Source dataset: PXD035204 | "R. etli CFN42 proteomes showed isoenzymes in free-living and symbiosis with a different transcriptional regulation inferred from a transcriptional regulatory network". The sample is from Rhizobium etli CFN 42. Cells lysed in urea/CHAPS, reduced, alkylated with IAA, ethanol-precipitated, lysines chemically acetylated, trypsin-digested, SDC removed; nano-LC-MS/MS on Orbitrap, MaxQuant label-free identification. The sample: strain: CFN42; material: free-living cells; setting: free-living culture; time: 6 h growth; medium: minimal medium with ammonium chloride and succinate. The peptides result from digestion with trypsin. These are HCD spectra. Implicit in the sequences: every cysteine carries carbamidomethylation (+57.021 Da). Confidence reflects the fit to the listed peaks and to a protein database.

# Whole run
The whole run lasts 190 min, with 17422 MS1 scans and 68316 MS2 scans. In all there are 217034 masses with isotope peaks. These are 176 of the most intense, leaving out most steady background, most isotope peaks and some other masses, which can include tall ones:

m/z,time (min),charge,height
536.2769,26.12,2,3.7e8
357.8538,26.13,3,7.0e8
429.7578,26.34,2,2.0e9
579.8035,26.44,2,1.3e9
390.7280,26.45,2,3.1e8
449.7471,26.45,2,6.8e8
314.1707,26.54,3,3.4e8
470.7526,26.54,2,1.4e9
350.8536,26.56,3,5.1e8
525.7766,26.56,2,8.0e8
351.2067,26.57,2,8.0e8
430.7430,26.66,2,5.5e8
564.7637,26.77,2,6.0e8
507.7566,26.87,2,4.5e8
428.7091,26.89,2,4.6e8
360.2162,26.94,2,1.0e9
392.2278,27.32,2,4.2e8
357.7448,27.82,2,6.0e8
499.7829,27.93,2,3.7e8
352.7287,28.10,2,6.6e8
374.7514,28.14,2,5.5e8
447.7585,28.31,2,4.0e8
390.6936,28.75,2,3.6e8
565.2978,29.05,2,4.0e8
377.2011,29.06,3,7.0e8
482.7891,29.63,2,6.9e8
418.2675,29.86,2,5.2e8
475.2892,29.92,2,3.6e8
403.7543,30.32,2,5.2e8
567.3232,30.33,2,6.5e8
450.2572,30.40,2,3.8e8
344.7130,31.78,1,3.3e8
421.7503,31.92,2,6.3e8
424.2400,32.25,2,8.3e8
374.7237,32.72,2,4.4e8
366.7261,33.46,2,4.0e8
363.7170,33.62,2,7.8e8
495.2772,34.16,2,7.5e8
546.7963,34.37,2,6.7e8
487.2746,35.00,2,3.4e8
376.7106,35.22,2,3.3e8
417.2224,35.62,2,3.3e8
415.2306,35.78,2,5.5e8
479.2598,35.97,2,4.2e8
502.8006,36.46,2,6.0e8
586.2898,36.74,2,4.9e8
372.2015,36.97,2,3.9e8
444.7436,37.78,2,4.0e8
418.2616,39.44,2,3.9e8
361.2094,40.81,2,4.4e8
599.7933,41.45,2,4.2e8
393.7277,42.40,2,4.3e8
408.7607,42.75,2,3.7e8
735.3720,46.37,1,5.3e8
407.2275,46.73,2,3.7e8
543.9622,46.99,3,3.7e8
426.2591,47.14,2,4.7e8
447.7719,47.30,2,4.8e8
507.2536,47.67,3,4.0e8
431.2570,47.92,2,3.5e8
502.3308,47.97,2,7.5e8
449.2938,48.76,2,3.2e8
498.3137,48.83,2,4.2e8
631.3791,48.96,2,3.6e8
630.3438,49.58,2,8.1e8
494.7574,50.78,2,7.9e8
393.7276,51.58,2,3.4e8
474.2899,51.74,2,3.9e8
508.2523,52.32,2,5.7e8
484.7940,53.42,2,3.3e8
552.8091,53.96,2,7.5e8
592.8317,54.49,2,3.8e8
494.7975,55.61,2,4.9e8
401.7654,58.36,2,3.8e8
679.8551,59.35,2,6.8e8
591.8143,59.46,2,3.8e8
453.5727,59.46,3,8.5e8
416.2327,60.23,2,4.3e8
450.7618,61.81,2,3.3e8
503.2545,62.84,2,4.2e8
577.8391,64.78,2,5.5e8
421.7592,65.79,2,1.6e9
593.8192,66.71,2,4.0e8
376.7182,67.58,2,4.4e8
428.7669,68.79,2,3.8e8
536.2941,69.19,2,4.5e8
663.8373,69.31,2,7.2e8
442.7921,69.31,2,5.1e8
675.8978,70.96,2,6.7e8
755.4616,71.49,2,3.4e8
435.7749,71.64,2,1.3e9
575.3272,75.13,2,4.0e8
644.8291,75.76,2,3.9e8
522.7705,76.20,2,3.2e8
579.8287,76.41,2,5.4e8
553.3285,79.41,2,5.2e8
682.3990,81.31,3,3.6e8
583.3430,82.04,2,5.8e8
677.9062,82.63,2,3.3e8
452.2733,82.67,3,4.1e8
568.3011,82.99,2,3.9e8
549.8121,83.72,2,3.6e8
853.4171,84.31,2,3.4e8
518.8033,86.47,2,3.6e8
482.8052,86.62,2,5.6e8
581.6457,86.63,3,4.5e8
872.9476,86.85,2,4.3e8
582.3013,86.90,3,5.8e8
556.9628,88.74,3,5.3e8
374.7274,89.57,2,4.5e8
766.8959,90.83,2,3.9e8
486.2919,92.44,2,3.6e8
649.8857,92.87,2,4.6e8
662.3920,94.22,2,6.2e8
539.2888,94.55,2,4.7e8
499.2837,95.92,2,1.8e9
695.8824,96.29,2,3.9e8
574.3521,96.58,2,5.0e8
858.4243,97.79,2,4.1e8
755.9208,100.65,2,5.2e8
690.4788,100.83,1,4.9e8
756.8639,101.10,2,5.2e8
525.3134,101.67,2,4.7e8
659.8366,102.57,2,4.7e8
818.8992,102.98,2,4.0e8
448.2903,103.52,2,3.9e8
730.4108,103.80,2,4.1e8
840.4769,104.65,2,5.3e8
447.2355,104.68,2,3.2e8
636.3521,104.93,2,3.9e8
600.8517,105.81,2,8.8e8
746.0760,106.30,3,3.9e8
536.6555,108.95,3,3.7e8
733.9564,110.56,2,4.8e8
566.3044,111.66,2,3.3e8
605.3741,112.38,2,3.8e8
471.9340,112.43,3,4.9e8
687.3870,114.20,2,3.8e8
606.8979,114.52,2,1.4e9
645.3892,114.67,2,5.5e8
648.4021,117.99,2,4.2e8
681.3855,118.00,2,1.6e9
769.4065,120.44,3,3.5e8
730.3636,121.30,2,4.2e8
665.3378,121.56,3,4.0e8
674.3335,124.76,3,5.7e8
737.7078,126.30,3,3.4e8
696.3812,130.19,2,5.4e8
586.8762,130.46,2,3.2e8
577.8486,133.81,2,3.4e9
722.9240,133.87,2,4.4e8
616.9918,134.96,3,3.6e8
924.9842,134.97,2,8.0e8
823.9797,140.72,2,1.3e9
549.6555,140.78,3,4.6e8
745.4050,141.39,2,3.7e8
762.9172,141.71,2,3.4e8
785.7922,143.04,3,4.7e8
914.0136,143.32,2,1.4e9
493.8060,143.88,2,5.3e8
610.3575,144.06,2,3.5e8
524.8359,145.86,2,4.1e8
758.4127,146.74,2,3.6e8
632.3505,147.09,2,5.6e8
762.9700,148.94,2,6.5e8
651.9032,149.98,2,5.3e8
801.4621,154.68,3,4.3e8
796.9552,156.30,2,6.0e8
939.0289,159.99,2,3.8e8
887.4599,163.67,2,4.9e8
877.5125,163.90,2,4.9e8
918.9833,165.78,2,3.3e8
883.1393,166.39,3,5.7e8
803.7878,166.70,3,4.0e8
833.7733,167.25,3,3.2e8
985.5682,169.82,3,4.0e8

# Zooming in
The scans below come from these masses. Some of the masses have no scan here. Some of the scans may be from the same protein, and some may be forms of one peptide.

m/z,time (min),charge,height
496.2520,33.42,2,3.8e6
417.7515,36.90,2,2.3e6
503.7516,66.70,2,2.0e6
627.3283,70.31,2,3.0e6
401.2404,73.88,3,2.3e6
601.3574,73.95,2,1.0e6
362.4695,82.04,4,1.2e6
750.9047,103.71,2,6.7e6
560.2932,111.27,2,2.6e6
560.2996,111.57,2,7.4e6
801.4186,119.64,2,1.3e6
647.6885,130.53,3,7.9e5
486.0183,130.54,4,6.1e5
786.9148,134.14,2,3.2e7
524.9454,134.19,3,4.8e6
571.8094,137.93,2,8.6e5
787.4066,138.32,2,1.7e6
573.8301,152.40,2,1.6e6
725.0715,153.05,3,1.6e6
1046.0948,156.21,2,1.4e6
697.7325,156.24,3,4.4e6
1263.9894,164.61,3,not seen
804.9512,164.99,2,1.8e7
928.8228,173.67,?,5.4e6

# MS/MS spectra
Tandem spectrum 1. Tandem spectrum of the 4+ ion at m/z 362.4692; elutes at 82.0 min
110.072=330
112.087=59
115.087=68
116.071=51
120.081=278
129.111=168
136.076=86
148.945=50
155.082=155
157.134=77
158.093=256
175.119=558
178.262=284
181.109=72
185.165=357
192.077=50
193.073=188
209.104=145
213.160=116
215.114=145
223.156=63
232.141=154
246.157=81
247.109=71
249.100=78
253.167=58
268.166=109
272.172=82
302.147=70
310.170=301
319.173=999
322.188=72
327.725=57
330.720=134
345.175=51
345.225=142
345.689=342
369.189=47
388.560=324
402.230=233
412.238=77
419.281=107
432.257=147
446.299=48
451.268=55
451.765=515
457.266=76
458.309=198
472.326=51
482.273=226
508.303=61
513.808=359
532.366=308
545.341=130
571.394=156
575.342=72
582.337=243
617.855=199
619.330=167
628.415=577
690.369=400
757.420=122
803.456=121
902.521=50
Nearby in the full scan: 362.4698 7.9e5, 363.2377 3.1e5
Proposed sequence: VIAHLRPDLLSGR [0.99]
Protein: Exodeoxyribonuclease 7 large subunit (xseA, Q2KDI7)
Peak assignments:
110.072,immonium H
112.087,immonium R-NH3
158.093,y_1-NH3
175.119,y_1
181.109,int(AH-CO)
185.165,a_2
209.104,int(AH)
213.160,b_2
215.114,y_2-NH3
232.141,y_2
302.147,y_3-NH3
319.173,y_3
322.188,int(IAH)
369.189,int(RPD)
388.560,y_10^3
412.238,y_11^3
432.257,y_4
451.765,b_8^2
457.266,y_8^2
482.273,int(LRPD)
508.303,b_9^2
513.808,y_9^2
545.341,y_5
582.337,y_10^2
617.855,y_11^2
757.420,y_7
902.521,b_8

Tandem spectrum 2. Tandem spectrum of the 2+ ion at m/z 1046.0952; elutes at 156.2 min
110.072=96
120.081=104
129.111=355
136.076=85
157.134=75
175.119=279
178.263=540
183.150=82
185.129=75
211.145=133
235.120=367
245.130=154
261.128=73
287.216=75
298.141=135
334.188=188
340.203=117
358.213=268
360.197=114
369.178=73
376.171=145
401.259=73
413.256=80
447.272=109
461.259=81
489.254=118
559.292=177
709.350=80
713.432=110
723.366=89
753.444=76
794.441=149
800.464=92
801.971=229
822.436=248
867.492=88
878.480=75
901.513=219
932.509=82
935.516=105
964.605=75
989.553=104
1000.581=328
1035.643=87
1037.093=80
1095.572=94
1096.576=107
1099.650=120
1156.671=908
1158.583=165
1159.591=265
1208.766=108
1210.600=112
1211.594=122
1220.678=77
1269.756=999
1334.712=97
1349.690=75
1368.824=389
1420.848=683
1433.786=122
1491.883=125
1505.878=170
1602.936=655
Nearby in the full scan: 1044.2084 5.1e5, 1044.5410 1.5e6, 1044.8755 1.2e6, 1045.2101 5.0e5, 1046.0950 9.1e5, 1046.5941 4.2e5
Proposed sequence: LPFMPHVIGVVTSPTGAVIR [0.99]
Protein: Exodeoxyribonuclease 7 large subunit (xseA, Q2KDI7)
Peak assignments:
110.072,immonium H
120.081,immonium F
175.119,y_1
183.150,a_2
211.145,b_2
235.120,int(PH)
245.130,int(PF)
334.188,int(PHV)
340.203,b_3-H2O
358.213,b_3
376.171,int(PFM)
447.272,int(PHVI)
461.259,a_4
489.254,b_4
709.350,int(PFMPHV)
713.432,y_7
723.366,b_6
753.444,y_15^2
794.441,a_7
800.464,y_8
801.971,y_16^2
822.436,b_7
867.492,y_17^2
901.513,y_9
932.509,y_18-NH3^2
935.516,b_8
989.553,y_19^2
1000.581,y_10
1037.093,parent-H2O^2
1099.650,y_11
1156.671,y_12
1269.756,y_13
1368.824,y_14
1505.878,y_15
1602.936,y_16

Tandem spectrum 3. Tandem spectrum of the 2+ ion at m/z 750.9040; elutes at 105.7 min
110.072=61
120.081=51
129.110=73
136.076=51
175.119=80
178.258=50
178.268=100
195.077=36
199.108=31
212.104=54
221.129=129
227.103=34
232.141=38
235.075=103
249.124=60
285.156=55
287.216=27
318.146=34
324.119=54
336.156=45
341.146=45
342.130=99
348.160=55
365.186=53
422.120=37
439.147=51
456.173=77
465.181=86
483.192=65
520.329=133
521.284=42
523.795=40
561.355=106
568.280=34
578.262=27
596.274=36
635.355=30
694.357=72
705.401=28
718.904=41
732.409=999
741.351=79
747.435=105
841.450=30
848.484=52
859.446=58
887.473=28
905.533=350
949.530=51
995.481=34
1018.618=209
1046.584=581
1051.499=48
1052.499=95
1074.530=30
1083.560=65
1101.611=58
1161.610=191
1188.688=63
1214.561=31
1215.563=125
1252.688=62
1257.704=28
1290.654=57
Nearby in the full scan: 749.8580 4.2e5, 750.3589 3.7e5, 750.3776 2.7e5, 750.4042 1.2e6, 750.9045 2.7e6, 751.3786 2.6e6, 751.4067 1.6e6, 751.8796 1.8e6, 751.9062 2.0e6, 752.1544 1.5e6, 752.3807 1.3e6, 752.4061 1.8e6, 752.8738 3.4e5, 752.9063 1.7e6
Proposed sequence: VAFVGNAAIANAEPR via the M+1 peak [0.30]
Protein: Conjugal transfer protein G (traGa, Q2K2P1), if the peptide is right
Peak assignments:
120.081,immonium F
175.119,y_1
568.280,y_5-H2O
841.450,y_8
1083.560,y_11

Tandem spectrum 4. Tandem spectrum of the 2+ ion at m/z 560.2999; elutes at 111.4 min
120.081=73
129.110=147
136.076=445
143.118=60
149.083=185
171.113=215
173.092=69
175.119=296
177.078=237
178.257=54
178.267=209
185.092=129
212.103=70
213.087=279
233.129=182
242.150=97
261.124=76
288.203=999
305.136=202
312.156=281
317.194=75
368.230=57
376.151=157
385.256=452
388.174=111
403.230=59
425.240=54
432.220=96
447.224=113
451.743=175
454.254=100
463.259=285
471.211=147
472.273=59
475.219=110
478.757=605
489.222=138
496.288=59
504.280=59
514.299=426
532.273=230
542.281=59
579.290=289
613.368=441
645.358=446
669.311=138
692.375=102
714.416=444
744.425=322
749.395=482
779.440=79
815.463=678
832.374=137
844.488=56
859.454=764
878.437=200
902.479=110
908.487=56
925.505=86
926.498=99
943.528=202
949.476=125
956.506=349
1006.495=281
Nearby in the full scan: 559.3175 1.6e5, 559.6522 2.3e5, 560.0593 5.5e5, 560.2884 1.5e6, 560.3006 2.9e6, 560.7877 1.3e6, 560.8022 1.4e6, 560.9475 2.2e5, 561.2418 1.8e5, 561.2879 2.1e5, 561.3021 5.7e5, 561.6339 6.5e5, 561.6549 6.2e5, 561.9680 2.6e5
Proposed sequence: LGAEGLFDAAR [0.90]
Protein: Exodeoxyribonuclease 7 large subunit (xseA, Q2KDI7)
Peak assignments:
120.081,immonium F
143.118,a_2
171.113,b_2
175.119,y_1
242.150,b_3
317.194,y_3
432.220,y_4
579.290,y_5
692.375,y_6
749.395,y_7
878.437,y_8
949.476,y_9
1006.495,y_10

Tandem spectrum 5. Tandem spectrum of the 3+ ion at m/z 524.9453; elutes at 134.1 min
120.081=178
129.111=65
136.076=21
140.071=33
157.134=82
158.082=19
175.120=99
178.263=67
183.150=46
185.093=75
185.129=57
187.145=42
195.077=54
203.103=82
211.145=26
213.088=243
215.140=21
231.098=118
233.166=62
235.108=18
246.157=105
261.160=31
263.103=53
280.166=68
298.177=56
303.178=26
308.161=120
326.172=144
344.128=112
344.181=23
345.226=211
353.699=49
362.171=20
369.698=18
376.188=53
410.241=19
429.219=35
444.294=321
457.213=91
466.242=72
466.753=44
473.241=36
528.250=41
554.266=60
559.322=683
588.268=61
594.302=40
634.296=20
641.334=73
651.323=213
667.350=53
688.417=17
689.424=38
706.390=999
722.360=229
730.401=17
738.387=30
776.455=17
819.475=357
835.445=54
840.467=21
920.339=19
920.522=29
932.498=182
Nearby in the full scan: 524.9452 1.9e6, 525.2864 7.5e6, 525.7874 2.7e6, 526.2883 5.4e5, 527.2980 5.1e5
Proposed sequence: LAPDMLPLAGQYQR [0.99]
Protein: Hypothetical conserved protein (RHE_CH03987, Q2K355)
Peak assignments:
136.076,immonium Y
157.134,a_2
175.120,y_1
185.129,b_2
303.178,y_2
344.128,int(PDM)
457.213,int(PDML)
466.242,y_3
466.753,y_8^2
528.250,b_5
554.266,int(PDMLP)
594.302,y_4
634.296,y_5-NH3
641.334,b_6
651.323,y_5
667.350,int(PDMLPL)
722.360,y_6
738.387,b_7
835.445,y_7
932.498,y_8
Probably mixed in: ETIFDVVAR, charge 2, m/z 525.29; its peaks: b_2 231.098, y_2 246.157, b_3 344.181, y_3 345.226, y_4 444.294, y_5 559.322, y_6 706.390, y_7 819.475, y_8 920.522

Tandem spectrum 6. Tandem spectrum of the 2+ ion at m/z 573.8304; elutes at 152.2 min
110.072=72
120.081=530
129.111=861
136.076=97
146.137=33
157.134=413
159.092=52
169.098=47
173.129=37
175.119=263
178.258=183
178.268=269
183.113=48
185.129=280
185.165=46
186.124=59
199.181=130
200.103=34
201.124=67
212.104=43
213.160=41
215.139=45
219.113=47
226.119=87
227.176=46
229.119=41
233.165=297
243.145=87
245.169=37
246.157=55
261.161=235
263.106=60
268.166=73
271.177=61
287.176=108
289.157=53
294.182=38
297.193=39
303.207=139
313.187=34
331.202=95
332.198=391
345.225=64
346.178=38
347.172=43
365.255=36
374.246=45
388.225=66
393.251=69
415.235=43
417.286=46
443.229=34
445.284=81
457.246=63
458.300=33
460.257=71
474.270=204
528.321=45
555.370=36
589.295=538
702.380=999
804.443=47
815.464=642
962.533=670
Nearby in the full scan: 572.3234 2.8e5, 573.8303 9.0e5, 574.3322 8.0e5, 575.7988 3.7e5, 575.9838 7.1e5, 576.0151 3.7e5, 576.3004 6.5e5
Proposed sequence: ALFLLDEVAR [0.99]
Protein: Conjugal transfer protein G (traGa, Q2K2P1)
Peak assignments:
120.081,immonium F
157.134,a_2
175.119,y_1
185.129,b_2
199.181,int(LL-CO)
201.124,int(LD-CO)
227.176,int(LL)
229.119,int(LD)
233.165,int(LF-CO)
246.157,y_2
261.161,int(LF)
332.198,b_3
345.225,y_3
374.246,int(LFL)
417.286,a_4
445.284,b_4
457.246,y_4-NH3
474.270,y_4
589.295,y_5
702.380,y_6
815.464,y_7
962.533,y_8

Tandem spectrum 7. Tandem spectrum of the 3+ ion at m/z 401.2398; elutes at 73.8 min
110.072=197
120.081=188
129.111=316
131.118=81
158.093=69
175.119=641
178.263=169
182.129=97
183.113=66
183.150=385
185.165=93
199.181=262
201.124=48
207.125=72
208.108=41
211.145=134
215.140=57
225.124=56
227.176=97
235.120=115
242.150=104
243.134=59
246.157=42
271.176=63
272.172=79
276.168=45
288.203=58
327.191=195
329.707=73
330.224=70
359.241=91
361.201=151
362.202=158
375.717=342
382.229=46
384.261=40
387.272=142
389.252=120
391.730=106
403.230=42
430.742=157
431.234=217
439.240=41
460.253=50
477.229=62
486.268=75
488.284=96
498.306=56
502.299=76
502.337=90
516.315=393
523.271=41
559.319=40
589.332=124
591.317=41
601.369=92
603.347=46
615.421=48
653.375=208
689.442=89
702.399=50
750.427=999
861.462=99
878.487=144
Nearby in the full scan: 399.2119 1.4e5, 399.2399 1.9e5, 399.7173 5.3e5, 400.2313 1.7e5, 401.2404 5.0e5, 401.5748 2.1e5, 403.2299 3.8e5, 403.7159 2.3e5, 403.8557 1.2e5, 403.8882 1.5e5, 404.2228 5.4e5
Proposed sequence: PLIQPHEVLR [0.99]
Protein: Conjugal transfer protein G (traGa, Q2K2P1)
Peak assignments:
110.072,immonium H
158.093,y_1-NH3
175.119,y_1
183.150,a_2
199.181,int(LI-CO)
207.125,int(PH-CO)
211.145,b_2
227.176,int(LI)
235.120,int(PH)
242.150,int(IQ)
271.176,y_2-NH3
288.203,y_2
327.191,y_5^2
375.717,y_6^2
387.272,y_3
430.742,y_7-H2O^2
431.234,y_7-NH3^2
498.306,y_4-H2O
516.315,y_4
653.375,y_5
750.427,y_6
861.462,y_7-NH3
878.487,y_7

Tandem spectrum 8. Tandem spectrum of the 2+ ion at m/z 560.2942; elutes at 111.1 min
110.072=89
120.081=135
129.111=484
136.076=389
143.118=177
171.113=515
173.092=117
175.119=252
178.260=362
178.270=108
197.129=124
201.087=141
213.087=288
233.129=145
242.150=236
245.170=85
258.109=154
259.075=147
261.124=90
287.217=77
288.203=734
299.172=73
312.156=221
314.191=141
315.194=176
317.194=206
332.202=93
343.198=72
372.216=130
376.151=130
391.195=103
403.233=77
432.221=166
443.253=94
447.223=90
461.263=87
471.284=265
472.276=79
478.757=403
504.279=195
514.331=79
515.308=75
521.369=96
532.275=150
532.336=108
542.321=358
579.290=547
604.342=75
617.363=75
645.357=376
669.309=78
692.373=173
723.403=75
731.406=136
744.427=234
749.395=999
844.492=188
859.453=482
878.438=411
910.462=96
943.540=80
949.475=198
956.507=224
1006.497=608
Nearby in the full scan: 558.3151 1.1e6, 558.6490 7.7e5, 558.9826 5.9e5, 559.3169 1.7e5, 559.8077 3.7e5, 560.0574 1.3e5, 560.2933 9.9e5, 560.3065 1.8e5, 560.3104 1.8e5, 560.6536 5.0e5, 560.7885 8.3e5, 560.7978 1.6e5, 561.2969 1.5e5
Same precursor as scan 4 and at about the same time. Shared peaks include scan 4's y_3, y_4, y_5, y_6, y_7, y_8, y_9 and y_10.
Proposed sequence: LGAEGLFDAAR [0.99]
Protein: Exodeoxyribonuclease 7 large subunit (xseA, Q2KDI7)
Peak assignments:
120.081,immonium F
143.118,a_2
171.113,b_2
175.119,y_1
242.150,b_3
258.109,int(GAE)
317.194,y_3
432.221,y_4
447.223,int(EGLF)
579.290,y_5
692.373,y_6
749.395,y_7
878.438,y_8
949.475,y_9
1006.497,y_10
Probably mixed in: YPDVIEDIR, charge 2, m/z 560.29; its peaks: b_2 261.124, y_2 288.203, b_3 376.151, y_3 403.233, y_4 532.275, y_5 645.357, y_6 744.427, y_7 859.453, y_8 956.507

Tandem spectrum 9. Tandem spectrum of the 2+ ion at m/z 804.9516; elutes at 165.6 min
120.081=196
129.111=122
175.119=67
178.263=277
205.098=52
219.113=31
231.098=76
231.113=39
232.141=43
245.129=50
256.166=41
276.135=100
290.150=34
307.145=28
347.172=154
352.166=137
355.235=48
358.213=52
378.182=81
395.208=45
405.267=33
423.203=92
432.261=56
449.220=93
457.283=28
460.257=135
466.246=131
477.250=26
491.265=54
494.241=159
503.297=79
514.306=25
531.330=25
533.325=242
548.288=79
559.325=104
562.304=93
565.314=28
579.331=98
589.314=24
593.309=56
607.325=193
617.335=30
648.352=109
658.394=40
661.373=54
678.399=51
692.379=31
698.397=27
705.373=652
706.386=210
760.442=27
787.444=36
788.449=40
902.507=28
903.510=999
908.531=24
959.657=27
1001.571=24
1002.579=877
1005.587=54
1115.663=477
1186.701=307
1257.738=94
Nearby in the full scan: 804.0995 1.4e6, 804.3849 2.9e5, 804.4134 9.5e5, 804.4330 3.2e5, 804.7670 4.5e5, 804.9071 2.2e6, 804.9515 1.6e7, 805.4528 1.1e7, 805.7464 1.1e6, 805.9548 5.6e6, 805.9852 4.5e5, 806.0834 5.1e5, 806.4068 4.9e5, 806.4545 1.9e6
Proposed sequence: no peptide assigned

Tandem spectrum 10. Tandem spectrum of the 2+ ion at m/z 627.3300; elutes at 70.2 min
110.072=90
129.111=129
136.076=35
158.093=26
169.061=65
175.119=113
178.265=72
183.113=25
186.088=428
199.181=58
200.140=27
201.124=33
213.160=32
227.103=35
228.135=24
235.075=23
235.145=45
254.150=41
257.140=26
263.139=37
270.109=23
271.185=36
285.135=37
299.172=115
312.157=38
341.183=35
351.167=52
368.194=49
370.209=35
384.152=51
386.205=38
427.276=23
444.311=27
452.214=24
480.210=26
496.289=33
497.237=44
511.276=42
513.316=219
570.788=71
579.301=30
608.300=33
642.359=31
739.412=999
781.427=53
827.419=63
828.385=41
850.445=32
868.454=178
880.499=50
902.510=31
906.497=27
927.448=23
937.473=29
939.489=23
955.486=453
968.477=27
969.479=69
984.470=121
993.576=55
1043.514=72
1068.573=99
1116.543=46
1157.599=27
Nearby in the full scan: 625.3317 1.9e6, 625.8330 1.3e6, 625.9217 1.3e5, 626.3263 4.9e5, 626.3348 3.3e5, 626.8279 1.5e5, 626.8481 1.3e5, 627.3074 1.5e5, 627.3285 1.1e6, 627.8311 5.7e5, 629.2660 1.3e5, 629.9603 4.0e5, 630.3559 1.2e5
Proposed sequence: ANLSEPEPQLR [0.99]
Protein: Conjugal transfer protein G (traGa, Q2K2P1)
Peak assignments:
158.093,a_2
169.061,b_2-NH3
175.119,y_1
183.113,int(LS-H2O)
186.088,b_2
200.140,int(NL-CO)
201.124,int(LS)
227.103,int(EP)
228.135,int(NL)
299.172,b_3
368.194,b_4-H2O
370.209,y_6^2
386.205,b_4
452.214,int(PEPQ)
496.289,y_4-NH3
497.237,b_5-H2O
513.316,y_4
642.359,y_5
739.412,y_6
850.445,y_7-H2O
868.454,y_7
937.473,y_8-H2O
955.486,y_8
1068.573,y_9

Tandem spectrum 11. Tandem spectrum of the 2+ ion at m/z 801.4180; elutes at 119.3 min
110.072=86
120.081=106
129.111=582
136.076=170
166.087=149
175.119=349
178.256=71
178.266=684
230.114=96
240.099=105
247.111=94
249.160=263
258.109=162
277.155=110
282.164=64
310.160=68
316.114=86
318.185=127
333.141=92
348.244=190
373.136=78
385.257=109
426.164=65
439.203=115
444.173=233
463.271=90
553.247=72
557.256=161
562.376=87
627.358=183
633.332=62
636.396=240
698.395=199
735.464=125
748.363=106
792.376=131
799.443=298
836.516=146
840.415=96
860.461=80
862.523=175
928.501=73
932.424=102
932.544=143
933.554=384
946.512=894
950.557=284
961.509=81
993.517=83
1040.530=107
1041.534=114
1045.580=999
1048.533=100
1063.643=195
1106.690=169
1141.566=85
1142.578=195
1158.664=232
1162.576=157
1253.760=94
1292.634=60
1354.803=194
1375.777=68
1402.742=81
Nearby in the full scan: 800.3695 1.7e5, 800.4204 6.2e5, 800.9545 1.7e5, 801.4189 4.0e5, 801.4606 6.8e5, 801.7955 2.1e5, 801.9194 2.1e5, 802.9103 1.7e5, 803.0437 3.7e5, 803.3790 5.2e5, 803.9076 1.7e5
Proposed sequence: ADEQIVFTAGNAPLR [0.99]
Protein: Conjugal transfer protein G (traGa, Q2K2P1)
Peak assignments:
120.081,immonium F
175.119,y_1
230.114,int(TAG)
316.114,b_3
373.136,int(DEQ)
385.257,y_3
426.164,b_4-H2O
444.173,b_4
557.256,b_5
627.358,y_6
698.395,y_7
799.443,y_8
928.501,y_9-H2O
946.512,y_9
1045.580,y_10
1158.664,y_11

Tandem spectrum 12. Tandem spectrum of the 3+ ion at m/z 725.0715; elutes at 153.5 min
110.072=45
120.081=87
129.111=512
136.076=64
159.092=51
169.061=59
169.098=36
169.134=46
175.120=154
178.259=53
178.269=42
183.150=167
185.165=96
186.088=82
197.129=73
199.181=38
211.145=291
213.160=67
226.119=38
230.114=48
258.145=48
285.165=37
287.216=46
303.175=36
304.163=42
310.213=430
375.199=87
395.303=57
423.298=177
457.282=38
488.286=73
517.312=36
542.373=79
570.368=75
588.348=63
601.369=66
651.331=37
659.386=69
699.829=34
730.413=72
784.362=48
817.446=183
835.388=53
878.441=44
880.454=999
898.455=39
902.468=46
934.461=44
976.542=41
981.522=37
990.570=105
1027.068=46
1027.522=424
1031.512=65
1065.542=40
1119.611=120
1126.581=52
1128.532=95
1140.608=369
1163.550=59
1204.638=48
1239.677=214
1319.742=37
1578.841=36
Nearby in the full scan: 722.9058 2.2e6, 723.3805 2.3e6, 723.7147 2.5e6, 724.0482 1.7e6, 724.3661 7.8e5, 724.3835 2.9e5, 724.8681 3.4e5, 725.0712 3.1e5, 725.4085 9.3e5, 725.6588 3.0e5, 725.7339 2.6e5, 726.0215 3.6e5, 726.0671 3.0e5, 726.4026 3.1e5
Proposed sequence: unassigned

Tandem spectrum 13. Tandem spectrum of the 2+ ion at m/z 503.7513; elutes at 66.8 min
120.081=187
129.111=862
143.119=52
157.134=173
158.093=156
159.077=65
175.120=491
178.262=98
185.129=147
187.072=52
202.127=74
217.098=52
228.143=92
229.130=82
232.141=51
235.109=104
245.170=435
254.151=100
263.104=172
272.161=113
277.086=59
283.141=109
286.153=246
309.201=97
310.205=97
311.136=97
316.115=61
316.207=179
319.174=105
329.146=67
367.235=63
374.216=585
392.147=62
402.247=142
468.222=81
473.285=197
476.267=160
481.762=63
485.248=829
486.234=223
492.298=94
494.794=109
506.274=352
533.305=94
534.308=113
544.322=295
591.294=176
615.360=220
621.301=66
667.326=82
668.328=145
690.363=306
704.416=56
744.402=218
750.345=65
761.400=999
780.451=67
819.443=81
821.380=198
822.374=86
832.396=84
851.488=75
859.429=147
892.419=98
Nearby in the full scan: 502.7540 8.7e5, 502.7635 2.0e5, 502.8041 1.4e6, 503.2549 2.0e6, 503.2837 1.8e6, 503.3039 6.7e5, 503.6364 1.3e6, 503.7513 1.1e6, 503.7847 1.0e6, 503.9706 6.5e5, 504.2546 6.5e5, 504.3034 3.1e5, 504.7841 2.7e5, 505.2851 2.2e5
Proposed sequence: FDEAAAGLGR [0.99]
Protein: Exodeoxyribonuclease 7 large subunit (xseA, Q2KDI7)
Peak assignments:
120.081,immonium F
158.093,y_1-NH3
175.120,y_1
232.141,y_2
235.109,a_2
263.104,b_2
316.115,int(DEA)
392.147,b_3
402.247,y_4
473.285,y_5
544.322,y_6
615.360,y_7
744.402,y_8
859.429,y_9

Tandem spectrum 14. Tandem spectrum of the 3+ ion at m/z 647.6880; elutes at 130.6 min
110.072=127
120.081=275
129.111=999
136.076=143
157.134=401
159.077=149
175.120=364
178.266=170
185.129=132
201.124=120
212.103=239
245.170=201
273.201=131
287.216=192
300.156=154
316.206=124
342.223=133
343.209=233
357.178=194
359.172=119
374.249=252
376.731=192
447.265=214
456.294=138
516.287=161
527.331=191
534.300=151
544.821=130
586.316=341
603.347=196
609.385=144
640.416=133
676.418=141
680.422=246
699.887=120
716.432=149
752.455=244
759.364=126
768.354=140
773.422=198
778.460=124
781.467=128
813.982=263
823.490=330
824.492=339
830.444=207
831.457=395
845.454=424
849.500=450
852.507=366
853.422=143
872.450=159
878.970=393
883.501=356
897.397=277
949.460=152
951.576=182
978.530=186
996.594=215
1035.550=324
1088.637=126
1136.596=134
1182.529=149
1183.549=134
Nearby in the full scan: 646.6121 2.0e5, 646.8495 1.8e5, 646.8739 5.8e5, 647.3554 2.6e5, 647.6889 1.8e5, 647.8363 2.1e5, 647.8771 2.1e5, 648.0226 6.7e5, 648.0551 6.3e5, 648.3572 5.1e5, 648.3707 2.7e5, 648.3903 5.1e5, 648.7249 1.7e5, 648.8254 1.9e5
Proposed sequence: ALPNFYFHVATAHAILR [0.99]
Protein: Hypothetical conserved protein (RHE_CH03987, Q2K355)
Peak assignments:
110.072,immonium H
120.081,immonium F
136.076,immonium Y
157.134,a_2
175.120,y_1
185.129,b_2
359.172,int(PNF)
544.821,y_10^2
586.316,y_15^3
609.385,y_5
680.422,y_6
699.887,y_12^2
773.422,y_13^2
781.467,y_7
830.444,y_14^2
852.507,y_8
853.422,b_7
878.970,y_15^2
951.576,y_9
1088.637,y_10

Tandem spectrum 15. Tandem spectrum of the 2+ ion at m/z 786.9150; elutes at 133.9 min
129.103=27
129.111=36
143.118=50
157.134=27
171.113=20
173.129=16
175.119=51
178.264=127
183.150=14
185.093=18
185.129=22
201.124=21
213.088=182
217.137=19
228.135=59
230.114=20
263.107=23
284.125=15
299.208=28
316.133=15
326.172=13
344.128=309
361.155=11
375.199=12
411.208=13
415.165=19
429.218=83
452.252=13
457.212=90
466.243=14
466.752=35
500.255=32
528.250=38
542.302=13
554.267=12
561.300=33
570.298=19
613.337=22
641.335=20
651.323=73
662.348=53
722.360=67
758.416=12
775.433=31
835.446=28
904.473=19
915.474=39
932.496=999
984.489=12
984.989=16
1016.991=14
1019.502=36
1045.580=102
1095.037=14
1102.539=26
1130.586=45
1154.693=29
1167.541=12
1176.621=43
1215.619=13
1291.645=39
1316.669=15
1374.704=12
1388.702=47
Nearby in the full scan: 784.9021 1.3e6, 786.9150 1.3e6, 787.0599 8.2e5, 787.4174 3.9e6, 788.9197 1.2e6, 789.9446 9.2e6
Same neutral mass as scan 5, in a different charge state and at about the same time. Shared peaks include scan 5's b_6, y_1, y_3, y_5, y_6, y_7, y_8 and y_8^2.
Proposed sequence: LAPDMLPLAGQYQR [0.99]
Protein: Hypothetical conserved protein (RHE_CH03987, Q2K355)
Peak assignments:
157.134,a_2
175.119,y_1
185.093,int(PD-CO)
185.129,b_2
213.088,int(PD)
284.125,int(APD)
344.128,int(PDM)
415.165,int(APDM)
457.212,int(PDML)
466.243,y_3
466.752,y_8^2
500.255,a_5
528.250,b_5
554.267,int(PDMLP)
613.337,a_6
641.335,b_6
651.323,y_5
722.360,y_6
835.446,y_7
915.474,y_8-NH3
932.496,y_8
1045.580,y_9
1176.621,y_10
1291.645,y_11
1388.702,y_12

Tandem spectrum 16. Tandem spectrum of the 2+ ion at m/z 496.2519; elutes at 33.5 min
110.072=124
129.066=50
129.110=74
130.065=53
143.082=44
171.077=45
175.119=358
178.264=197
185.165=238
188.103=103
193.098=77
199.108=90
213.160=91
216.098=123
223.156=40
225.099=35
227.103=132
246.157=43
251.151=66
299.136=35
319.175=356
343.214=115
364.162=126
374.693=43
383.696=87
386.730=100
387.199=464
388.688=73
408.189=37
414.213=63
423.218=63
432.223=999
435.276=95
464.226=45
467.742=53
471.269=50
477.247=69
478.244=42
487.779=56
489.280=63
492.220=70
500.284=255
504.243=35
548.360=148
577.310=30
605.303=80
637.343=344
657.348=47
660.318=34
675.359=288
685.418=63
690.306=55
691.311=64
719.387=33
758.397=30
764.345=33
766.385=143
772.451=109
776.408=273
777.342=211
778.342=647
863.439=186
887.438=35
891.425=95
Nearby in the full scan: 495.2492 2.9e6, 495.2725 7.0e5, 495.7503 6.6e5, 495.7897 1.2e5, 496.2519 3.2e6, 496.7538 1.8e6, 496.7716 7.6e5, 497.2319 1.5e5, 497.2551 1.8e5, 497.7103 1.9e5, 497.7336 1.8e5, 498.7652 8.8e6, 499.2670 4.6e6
Proposed sequence: GAPEHIPDR [0.99]
Protein: Segregation and condensation protein A (RHE_CH01821, Q2K972)
Peak assignments:
110.072,immonium H
129.066,b_2
175.119,y_1
199.108,int(PE-CO)
223.156,int(HI-CO)
227.103,int(PE)
251.151,int(HI)
319.175,y_5^2
364.162,int(PEH)
374.693,y_6-H2O^2
383.696,y_6^2
387.199,y_3
423.218,y_7-H2O^2
432.223,y_7^2
464.226,a_5
467.742,y_8^2
477.247,int(PEHI)
492.220,b_5
500.284,y_4
577.310,a_6
605.303,b_6
637.343,y_5
766.385,y_6
863.439,y_7

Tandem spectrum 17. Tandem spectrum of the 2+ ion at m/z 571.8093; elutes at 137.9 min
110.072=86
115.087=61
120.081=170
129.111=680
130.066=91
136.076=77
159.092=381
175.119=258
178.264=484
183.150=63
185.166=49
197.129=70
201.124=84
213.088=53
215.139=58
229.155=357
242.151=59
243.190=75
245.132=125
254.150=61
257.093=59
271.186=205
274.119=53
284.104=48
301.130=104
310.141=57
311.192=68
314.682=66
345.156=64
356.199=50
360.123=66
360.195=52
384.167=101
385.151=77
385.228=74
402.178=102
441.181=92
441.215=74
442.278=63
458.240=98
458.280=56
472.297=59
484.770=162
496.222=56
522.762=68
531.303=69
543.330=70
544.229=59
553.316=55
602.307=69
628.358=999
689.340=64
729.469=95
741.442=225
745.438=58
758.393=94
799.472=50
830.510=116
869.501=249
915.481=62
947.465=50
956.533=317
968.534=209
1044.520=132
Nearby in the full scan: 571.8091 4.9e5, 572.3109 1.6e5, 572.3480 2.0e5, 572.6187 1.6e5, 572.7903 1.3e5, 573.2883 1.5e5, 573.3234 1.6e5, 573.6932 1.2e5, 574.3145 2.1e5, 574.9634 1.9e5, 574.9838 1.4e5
Proposed sequence: WSQLPGLWR [0.99]
Protein: Lipopolysaccharide core biosynthesis mannosyltransferase protein (lpcC, Q2K5Z9)
Peak assignments:
159.092,immonium W
175.119,y_1
274.119,b_2
314.682,y_5^2
384.167,b_3-H2O
385.151,b_3-NH3
402.178,b_3
531.303,y_4
628.358,y_5
741.442,y_6
869.501,y_7
956.533,y_8

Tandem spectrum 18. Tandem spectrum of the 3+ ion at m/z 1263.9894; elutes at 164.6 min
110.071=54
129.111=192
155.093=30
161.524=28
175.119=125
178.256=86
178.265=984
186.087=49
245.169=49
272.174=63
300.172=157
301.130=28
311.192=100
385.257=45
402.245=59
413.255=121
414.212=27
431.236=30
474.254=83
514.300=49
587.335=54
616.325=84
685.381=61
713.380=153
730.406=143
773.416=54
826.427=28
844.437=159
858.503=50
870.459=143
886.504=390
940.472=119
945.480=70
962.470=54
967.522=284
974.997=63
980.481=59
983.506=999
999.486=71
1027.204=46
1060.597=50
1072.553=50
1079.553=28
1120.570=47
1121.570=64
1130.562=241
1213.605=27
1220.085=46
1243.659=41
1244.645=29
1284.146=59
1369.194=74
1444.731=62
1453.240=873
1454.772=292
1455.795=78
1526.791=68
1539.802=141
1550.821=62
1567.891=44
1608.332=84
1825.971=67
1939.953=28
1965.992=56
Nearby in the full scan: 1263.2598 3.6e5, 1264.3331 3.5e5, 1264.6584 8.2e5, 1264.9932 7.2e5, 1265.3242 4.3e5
Proposed sequence: unknown

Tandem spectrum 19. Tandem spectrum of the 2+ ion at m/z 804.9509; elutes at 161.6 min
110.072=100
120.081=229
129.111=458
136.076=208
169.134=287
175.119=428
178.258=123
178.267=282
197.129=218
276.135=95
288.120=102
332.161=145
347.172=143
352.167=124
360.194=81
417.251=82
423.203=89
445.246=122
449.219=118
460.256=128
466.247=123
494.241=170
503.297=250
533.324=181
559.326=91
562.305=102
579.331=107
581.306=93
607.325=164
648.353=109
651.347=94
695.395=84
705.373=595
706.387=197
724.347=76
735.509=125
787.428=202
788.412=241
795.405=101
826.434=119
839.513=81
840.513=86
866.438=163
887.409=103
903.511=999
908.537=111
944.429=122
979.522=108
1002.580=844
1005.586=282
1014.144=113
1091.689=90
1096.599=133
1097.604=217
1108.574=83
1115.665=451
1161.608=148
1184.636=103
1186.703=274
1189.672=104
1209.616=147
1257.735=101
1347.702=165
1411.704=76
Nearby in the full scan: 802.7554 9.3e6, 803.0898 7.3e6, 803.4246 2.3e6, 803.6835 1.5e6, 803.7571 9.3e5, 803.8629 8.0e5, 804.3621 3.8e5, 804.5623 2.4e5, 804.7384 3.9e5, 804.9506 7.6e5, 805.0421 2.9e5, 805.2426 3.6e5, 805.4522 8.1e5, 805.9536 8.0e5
Proposed sequence: unidentified

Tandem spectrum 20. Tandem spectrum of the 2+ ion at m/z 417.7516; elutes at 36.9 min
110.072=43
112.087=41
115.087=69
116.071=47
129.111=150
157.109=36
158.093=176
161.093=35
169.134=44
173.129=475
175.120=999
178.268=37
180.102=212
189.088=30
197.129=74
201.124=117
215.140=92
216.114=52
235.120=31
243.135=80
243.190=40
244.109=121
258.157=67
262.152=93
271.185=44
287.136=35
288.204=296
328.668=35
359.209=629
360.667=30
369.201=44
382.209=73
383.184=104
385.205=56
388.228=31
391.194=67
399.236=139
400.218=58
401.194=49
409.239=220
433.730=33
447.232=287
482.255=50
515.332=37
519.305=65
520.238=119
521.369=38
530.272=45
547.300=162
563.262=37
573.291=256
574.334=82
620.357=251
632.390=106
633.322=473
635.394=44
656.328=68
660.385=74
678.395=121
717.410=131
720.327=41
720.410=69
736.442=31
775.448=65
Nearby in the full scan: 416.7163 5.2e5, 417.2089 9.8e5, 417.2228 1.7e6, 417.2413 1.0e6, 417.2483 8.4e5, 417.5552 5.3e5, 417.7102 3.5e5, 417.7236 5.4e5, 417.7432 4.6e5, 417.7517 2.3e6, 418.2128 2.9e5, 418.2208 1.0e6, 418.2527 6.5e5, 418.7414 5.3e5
Proposed sequence: not identified

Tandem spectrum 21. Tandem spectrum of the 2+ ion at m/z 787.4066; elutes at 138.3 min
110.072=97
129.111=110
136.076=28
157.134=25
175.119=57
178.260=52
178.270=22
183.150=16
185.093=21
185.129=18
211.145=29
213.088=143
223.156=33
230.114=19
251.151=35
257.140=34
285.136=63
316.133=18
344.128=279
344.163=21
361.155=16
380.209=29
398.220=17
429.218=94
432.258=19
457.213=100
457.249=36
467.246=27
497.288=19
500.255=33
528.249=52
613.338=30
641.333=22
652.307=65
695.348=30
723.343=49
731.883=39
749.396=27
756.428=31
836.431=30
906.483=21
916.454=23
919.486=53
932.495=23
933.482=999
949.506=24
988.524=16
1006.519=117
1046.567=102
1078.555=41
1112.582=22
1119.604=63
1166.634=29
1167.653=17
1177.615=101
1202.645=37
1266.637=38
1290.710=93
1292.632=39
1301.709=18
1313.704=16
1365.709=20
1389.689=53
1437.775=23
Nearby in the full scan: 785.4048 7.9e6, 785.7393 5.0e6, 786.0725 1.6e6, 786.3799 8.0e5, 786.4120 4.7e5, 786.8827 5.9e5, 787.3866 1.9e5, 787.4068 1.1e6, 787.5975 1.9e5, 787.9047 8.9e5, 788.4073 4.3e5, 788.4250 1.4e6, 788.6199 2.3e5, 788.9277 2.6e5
Compared with scan 15, the neutral mass is about 0.98 Da heavier. Shared peaks include that scan's b_2, b_5, b_6 and y_1. Moved by the same mass, divided by the ion's charge: scan 15's y_5 to 652.307, y_6 to 723.343, y_7 to 836.431, y_8 to 933.482, y_8^2 to 467.246.
Proposed sequence: LAPDMLPLAGQYQ(+0.98)R [0.55] or LAPDMLPLAGQ(+0.98)YQR [0.40]
Protein: Hypothetical conserved protein (RHE_CH03987, Q2K355)
Peak assignments (first sequence):
136.076,immonium Y
157.134,a_2
175.119,y_1
183.150,int(LP-CO)
185.093,int(PD-CO)
185.129,b_2
211.145,int(LP)
213.088,int(PD)
344.128,int(PDM)
457.213,int(PDML)
467.246,y_8^2
500.255,a_5
528.249,b_5
613.338,a_6
641.333,b_6
652.307,y_5
695.348,y_12^2
723.343,y_6
836.431,y_7
916.454,y_8-NH3
933.482,y_8
1046.567,y_9
1177.615,y_10
1292.632,y_11
1389.689,y_12

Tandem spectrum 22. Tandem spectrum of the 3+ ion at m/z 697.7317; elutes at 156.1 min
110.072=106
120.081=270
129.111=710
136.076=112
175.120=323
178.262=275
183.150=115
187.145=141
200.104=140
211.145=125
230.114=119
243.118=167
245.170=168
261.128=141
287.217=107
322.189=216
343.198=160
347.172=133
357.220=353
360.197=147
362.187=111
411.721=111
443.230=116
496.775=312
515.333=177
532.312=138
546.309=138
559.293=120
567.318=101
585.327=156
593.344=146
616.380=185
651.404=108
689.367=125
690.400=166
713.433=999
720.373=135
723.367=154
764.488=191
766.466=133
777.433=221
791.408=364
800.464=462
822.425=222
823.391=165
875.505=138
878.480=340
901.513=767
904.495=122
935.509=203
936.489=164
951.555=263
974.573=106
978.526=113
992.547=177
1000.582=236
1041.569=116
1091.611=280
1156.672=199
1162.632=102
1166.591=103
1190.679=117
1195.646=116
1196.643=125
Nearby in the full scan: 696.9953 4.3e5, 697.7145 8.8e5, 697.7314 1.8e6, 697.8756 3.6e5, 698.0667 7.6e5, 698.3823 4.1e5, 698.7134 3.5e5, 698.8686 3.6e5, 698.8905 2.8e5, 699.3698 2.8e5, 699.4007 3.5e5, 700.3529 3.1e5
Same neutral mass as scan 2, in a different charge state and at about the same time. The peaks in common include that scan's b_2, b_6, y_1, y_7, y_8, y_9, y_10 and y_12.
Proposed sequence: LPFMPHVIGVVTSPTGAVIR [0.99]
Protein: Exodeoxyribonuclease 7 large subunit (xseA, Q2KDI7)
Peak assignments:
110.072,immonium H
120.081,immonium F
175.120,y_1
183.150,a_2
211.145,b_2
230.114,int(TGA)
357.220,y_7^2
362.187,b_6^2
411.721,b_7^2
496.775,b_9^2
515.333,y_5
546.309,b_10^2
616.380,y_6
713.433,y_7
723.367,b_6
800.464,y_8
901.513,y_9
992.547,b_9
1000.582,y_10
1091.611,b_10
1156.672,y_12
1190.679,b_11

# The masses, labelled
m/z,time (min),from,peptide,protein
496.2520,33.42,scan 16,GAPEHIPDR,Segregation and condensation protein A (Q2K972)
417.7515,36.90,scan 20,no label,-
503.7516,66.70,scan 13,FDEAAAGLGR,xseA
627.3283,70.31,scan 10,ANLSEPEPQLR,traGa
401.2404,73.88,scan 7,PLIQPHEVLR,traGa
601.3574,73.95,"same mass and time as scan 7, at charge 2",PLIQPHEVLR,traGa
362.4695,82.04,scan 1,VIAHLRPDLLSGR,xseA
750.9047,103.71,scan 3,VAFVGNAAIANAEPR via the M+1 peak (only a guess),"traGa, if the peptide is right"
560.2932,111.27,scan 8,LGAEGLFDAAR,xseA
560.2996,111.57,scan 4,LGAEGLFDAAR,xseA
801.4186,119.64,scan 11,ADEQIVFTAGNAPLR,traGa
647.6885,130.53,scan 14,ALPNFYFHVATAHAILR,Hypothetical conserved protein (Q2K355)
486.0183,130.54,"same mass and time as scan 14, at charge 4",ALPNFYFHVATAHAILR,Hypothetical conserved protein (Q2K355)
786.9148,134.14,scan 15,LAPDMLPLAGQYQR,Hypothetical conserved protein (Q2K355)
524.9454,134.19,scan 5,LAPDMLPLAGQYQR,Hypothetical conserved protein (Q2K355)
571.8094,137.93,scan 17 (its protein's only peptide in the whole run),WSQLPGLWR,lpcC (rests on one peptide)
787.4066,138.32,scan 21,LAPDMLPLAGQYQ(+0.98)R (site uncertain),Hypothetical conserved protein (Q2K355)
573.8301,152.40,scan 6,ALFLLDEVAR,traGa
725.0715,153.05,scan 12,no label,-
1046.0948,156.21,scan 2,LPFMPHVIGVVTSPTGAVIR,xseA
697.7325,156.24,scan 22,LPFMPHVIGVVTSPTGAVIR,xseA
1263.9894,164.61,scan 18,no label,-
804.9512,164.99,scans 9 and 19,no label,-
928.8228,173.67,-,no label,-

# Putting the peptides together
- Scans 1, 2, 4, 8, 13 and 22: 4 peptides of Exodeoxyribonuclease 7 large subunit (xseA, Q2KDI7). These scans cover residues 128-138, 142-161, 329-338 and 354-366 of its 526 residues.
- Scans 5, 14, 15 and 21: 2 peptides of Hypothetical conserved protein (RHE_CH03987, Q2K355). These scans cover residues 46-59 and 136-152 of its 165 residues.
- Scans 6, 7, 10 and 11: 4 peptides of Conjugal transfer protein G (traGa, Q2K2P1). These scans cover residues 345-355, 463-472, 572-581 and 584-598 of its 645 residues. Scan 3 may belong here too.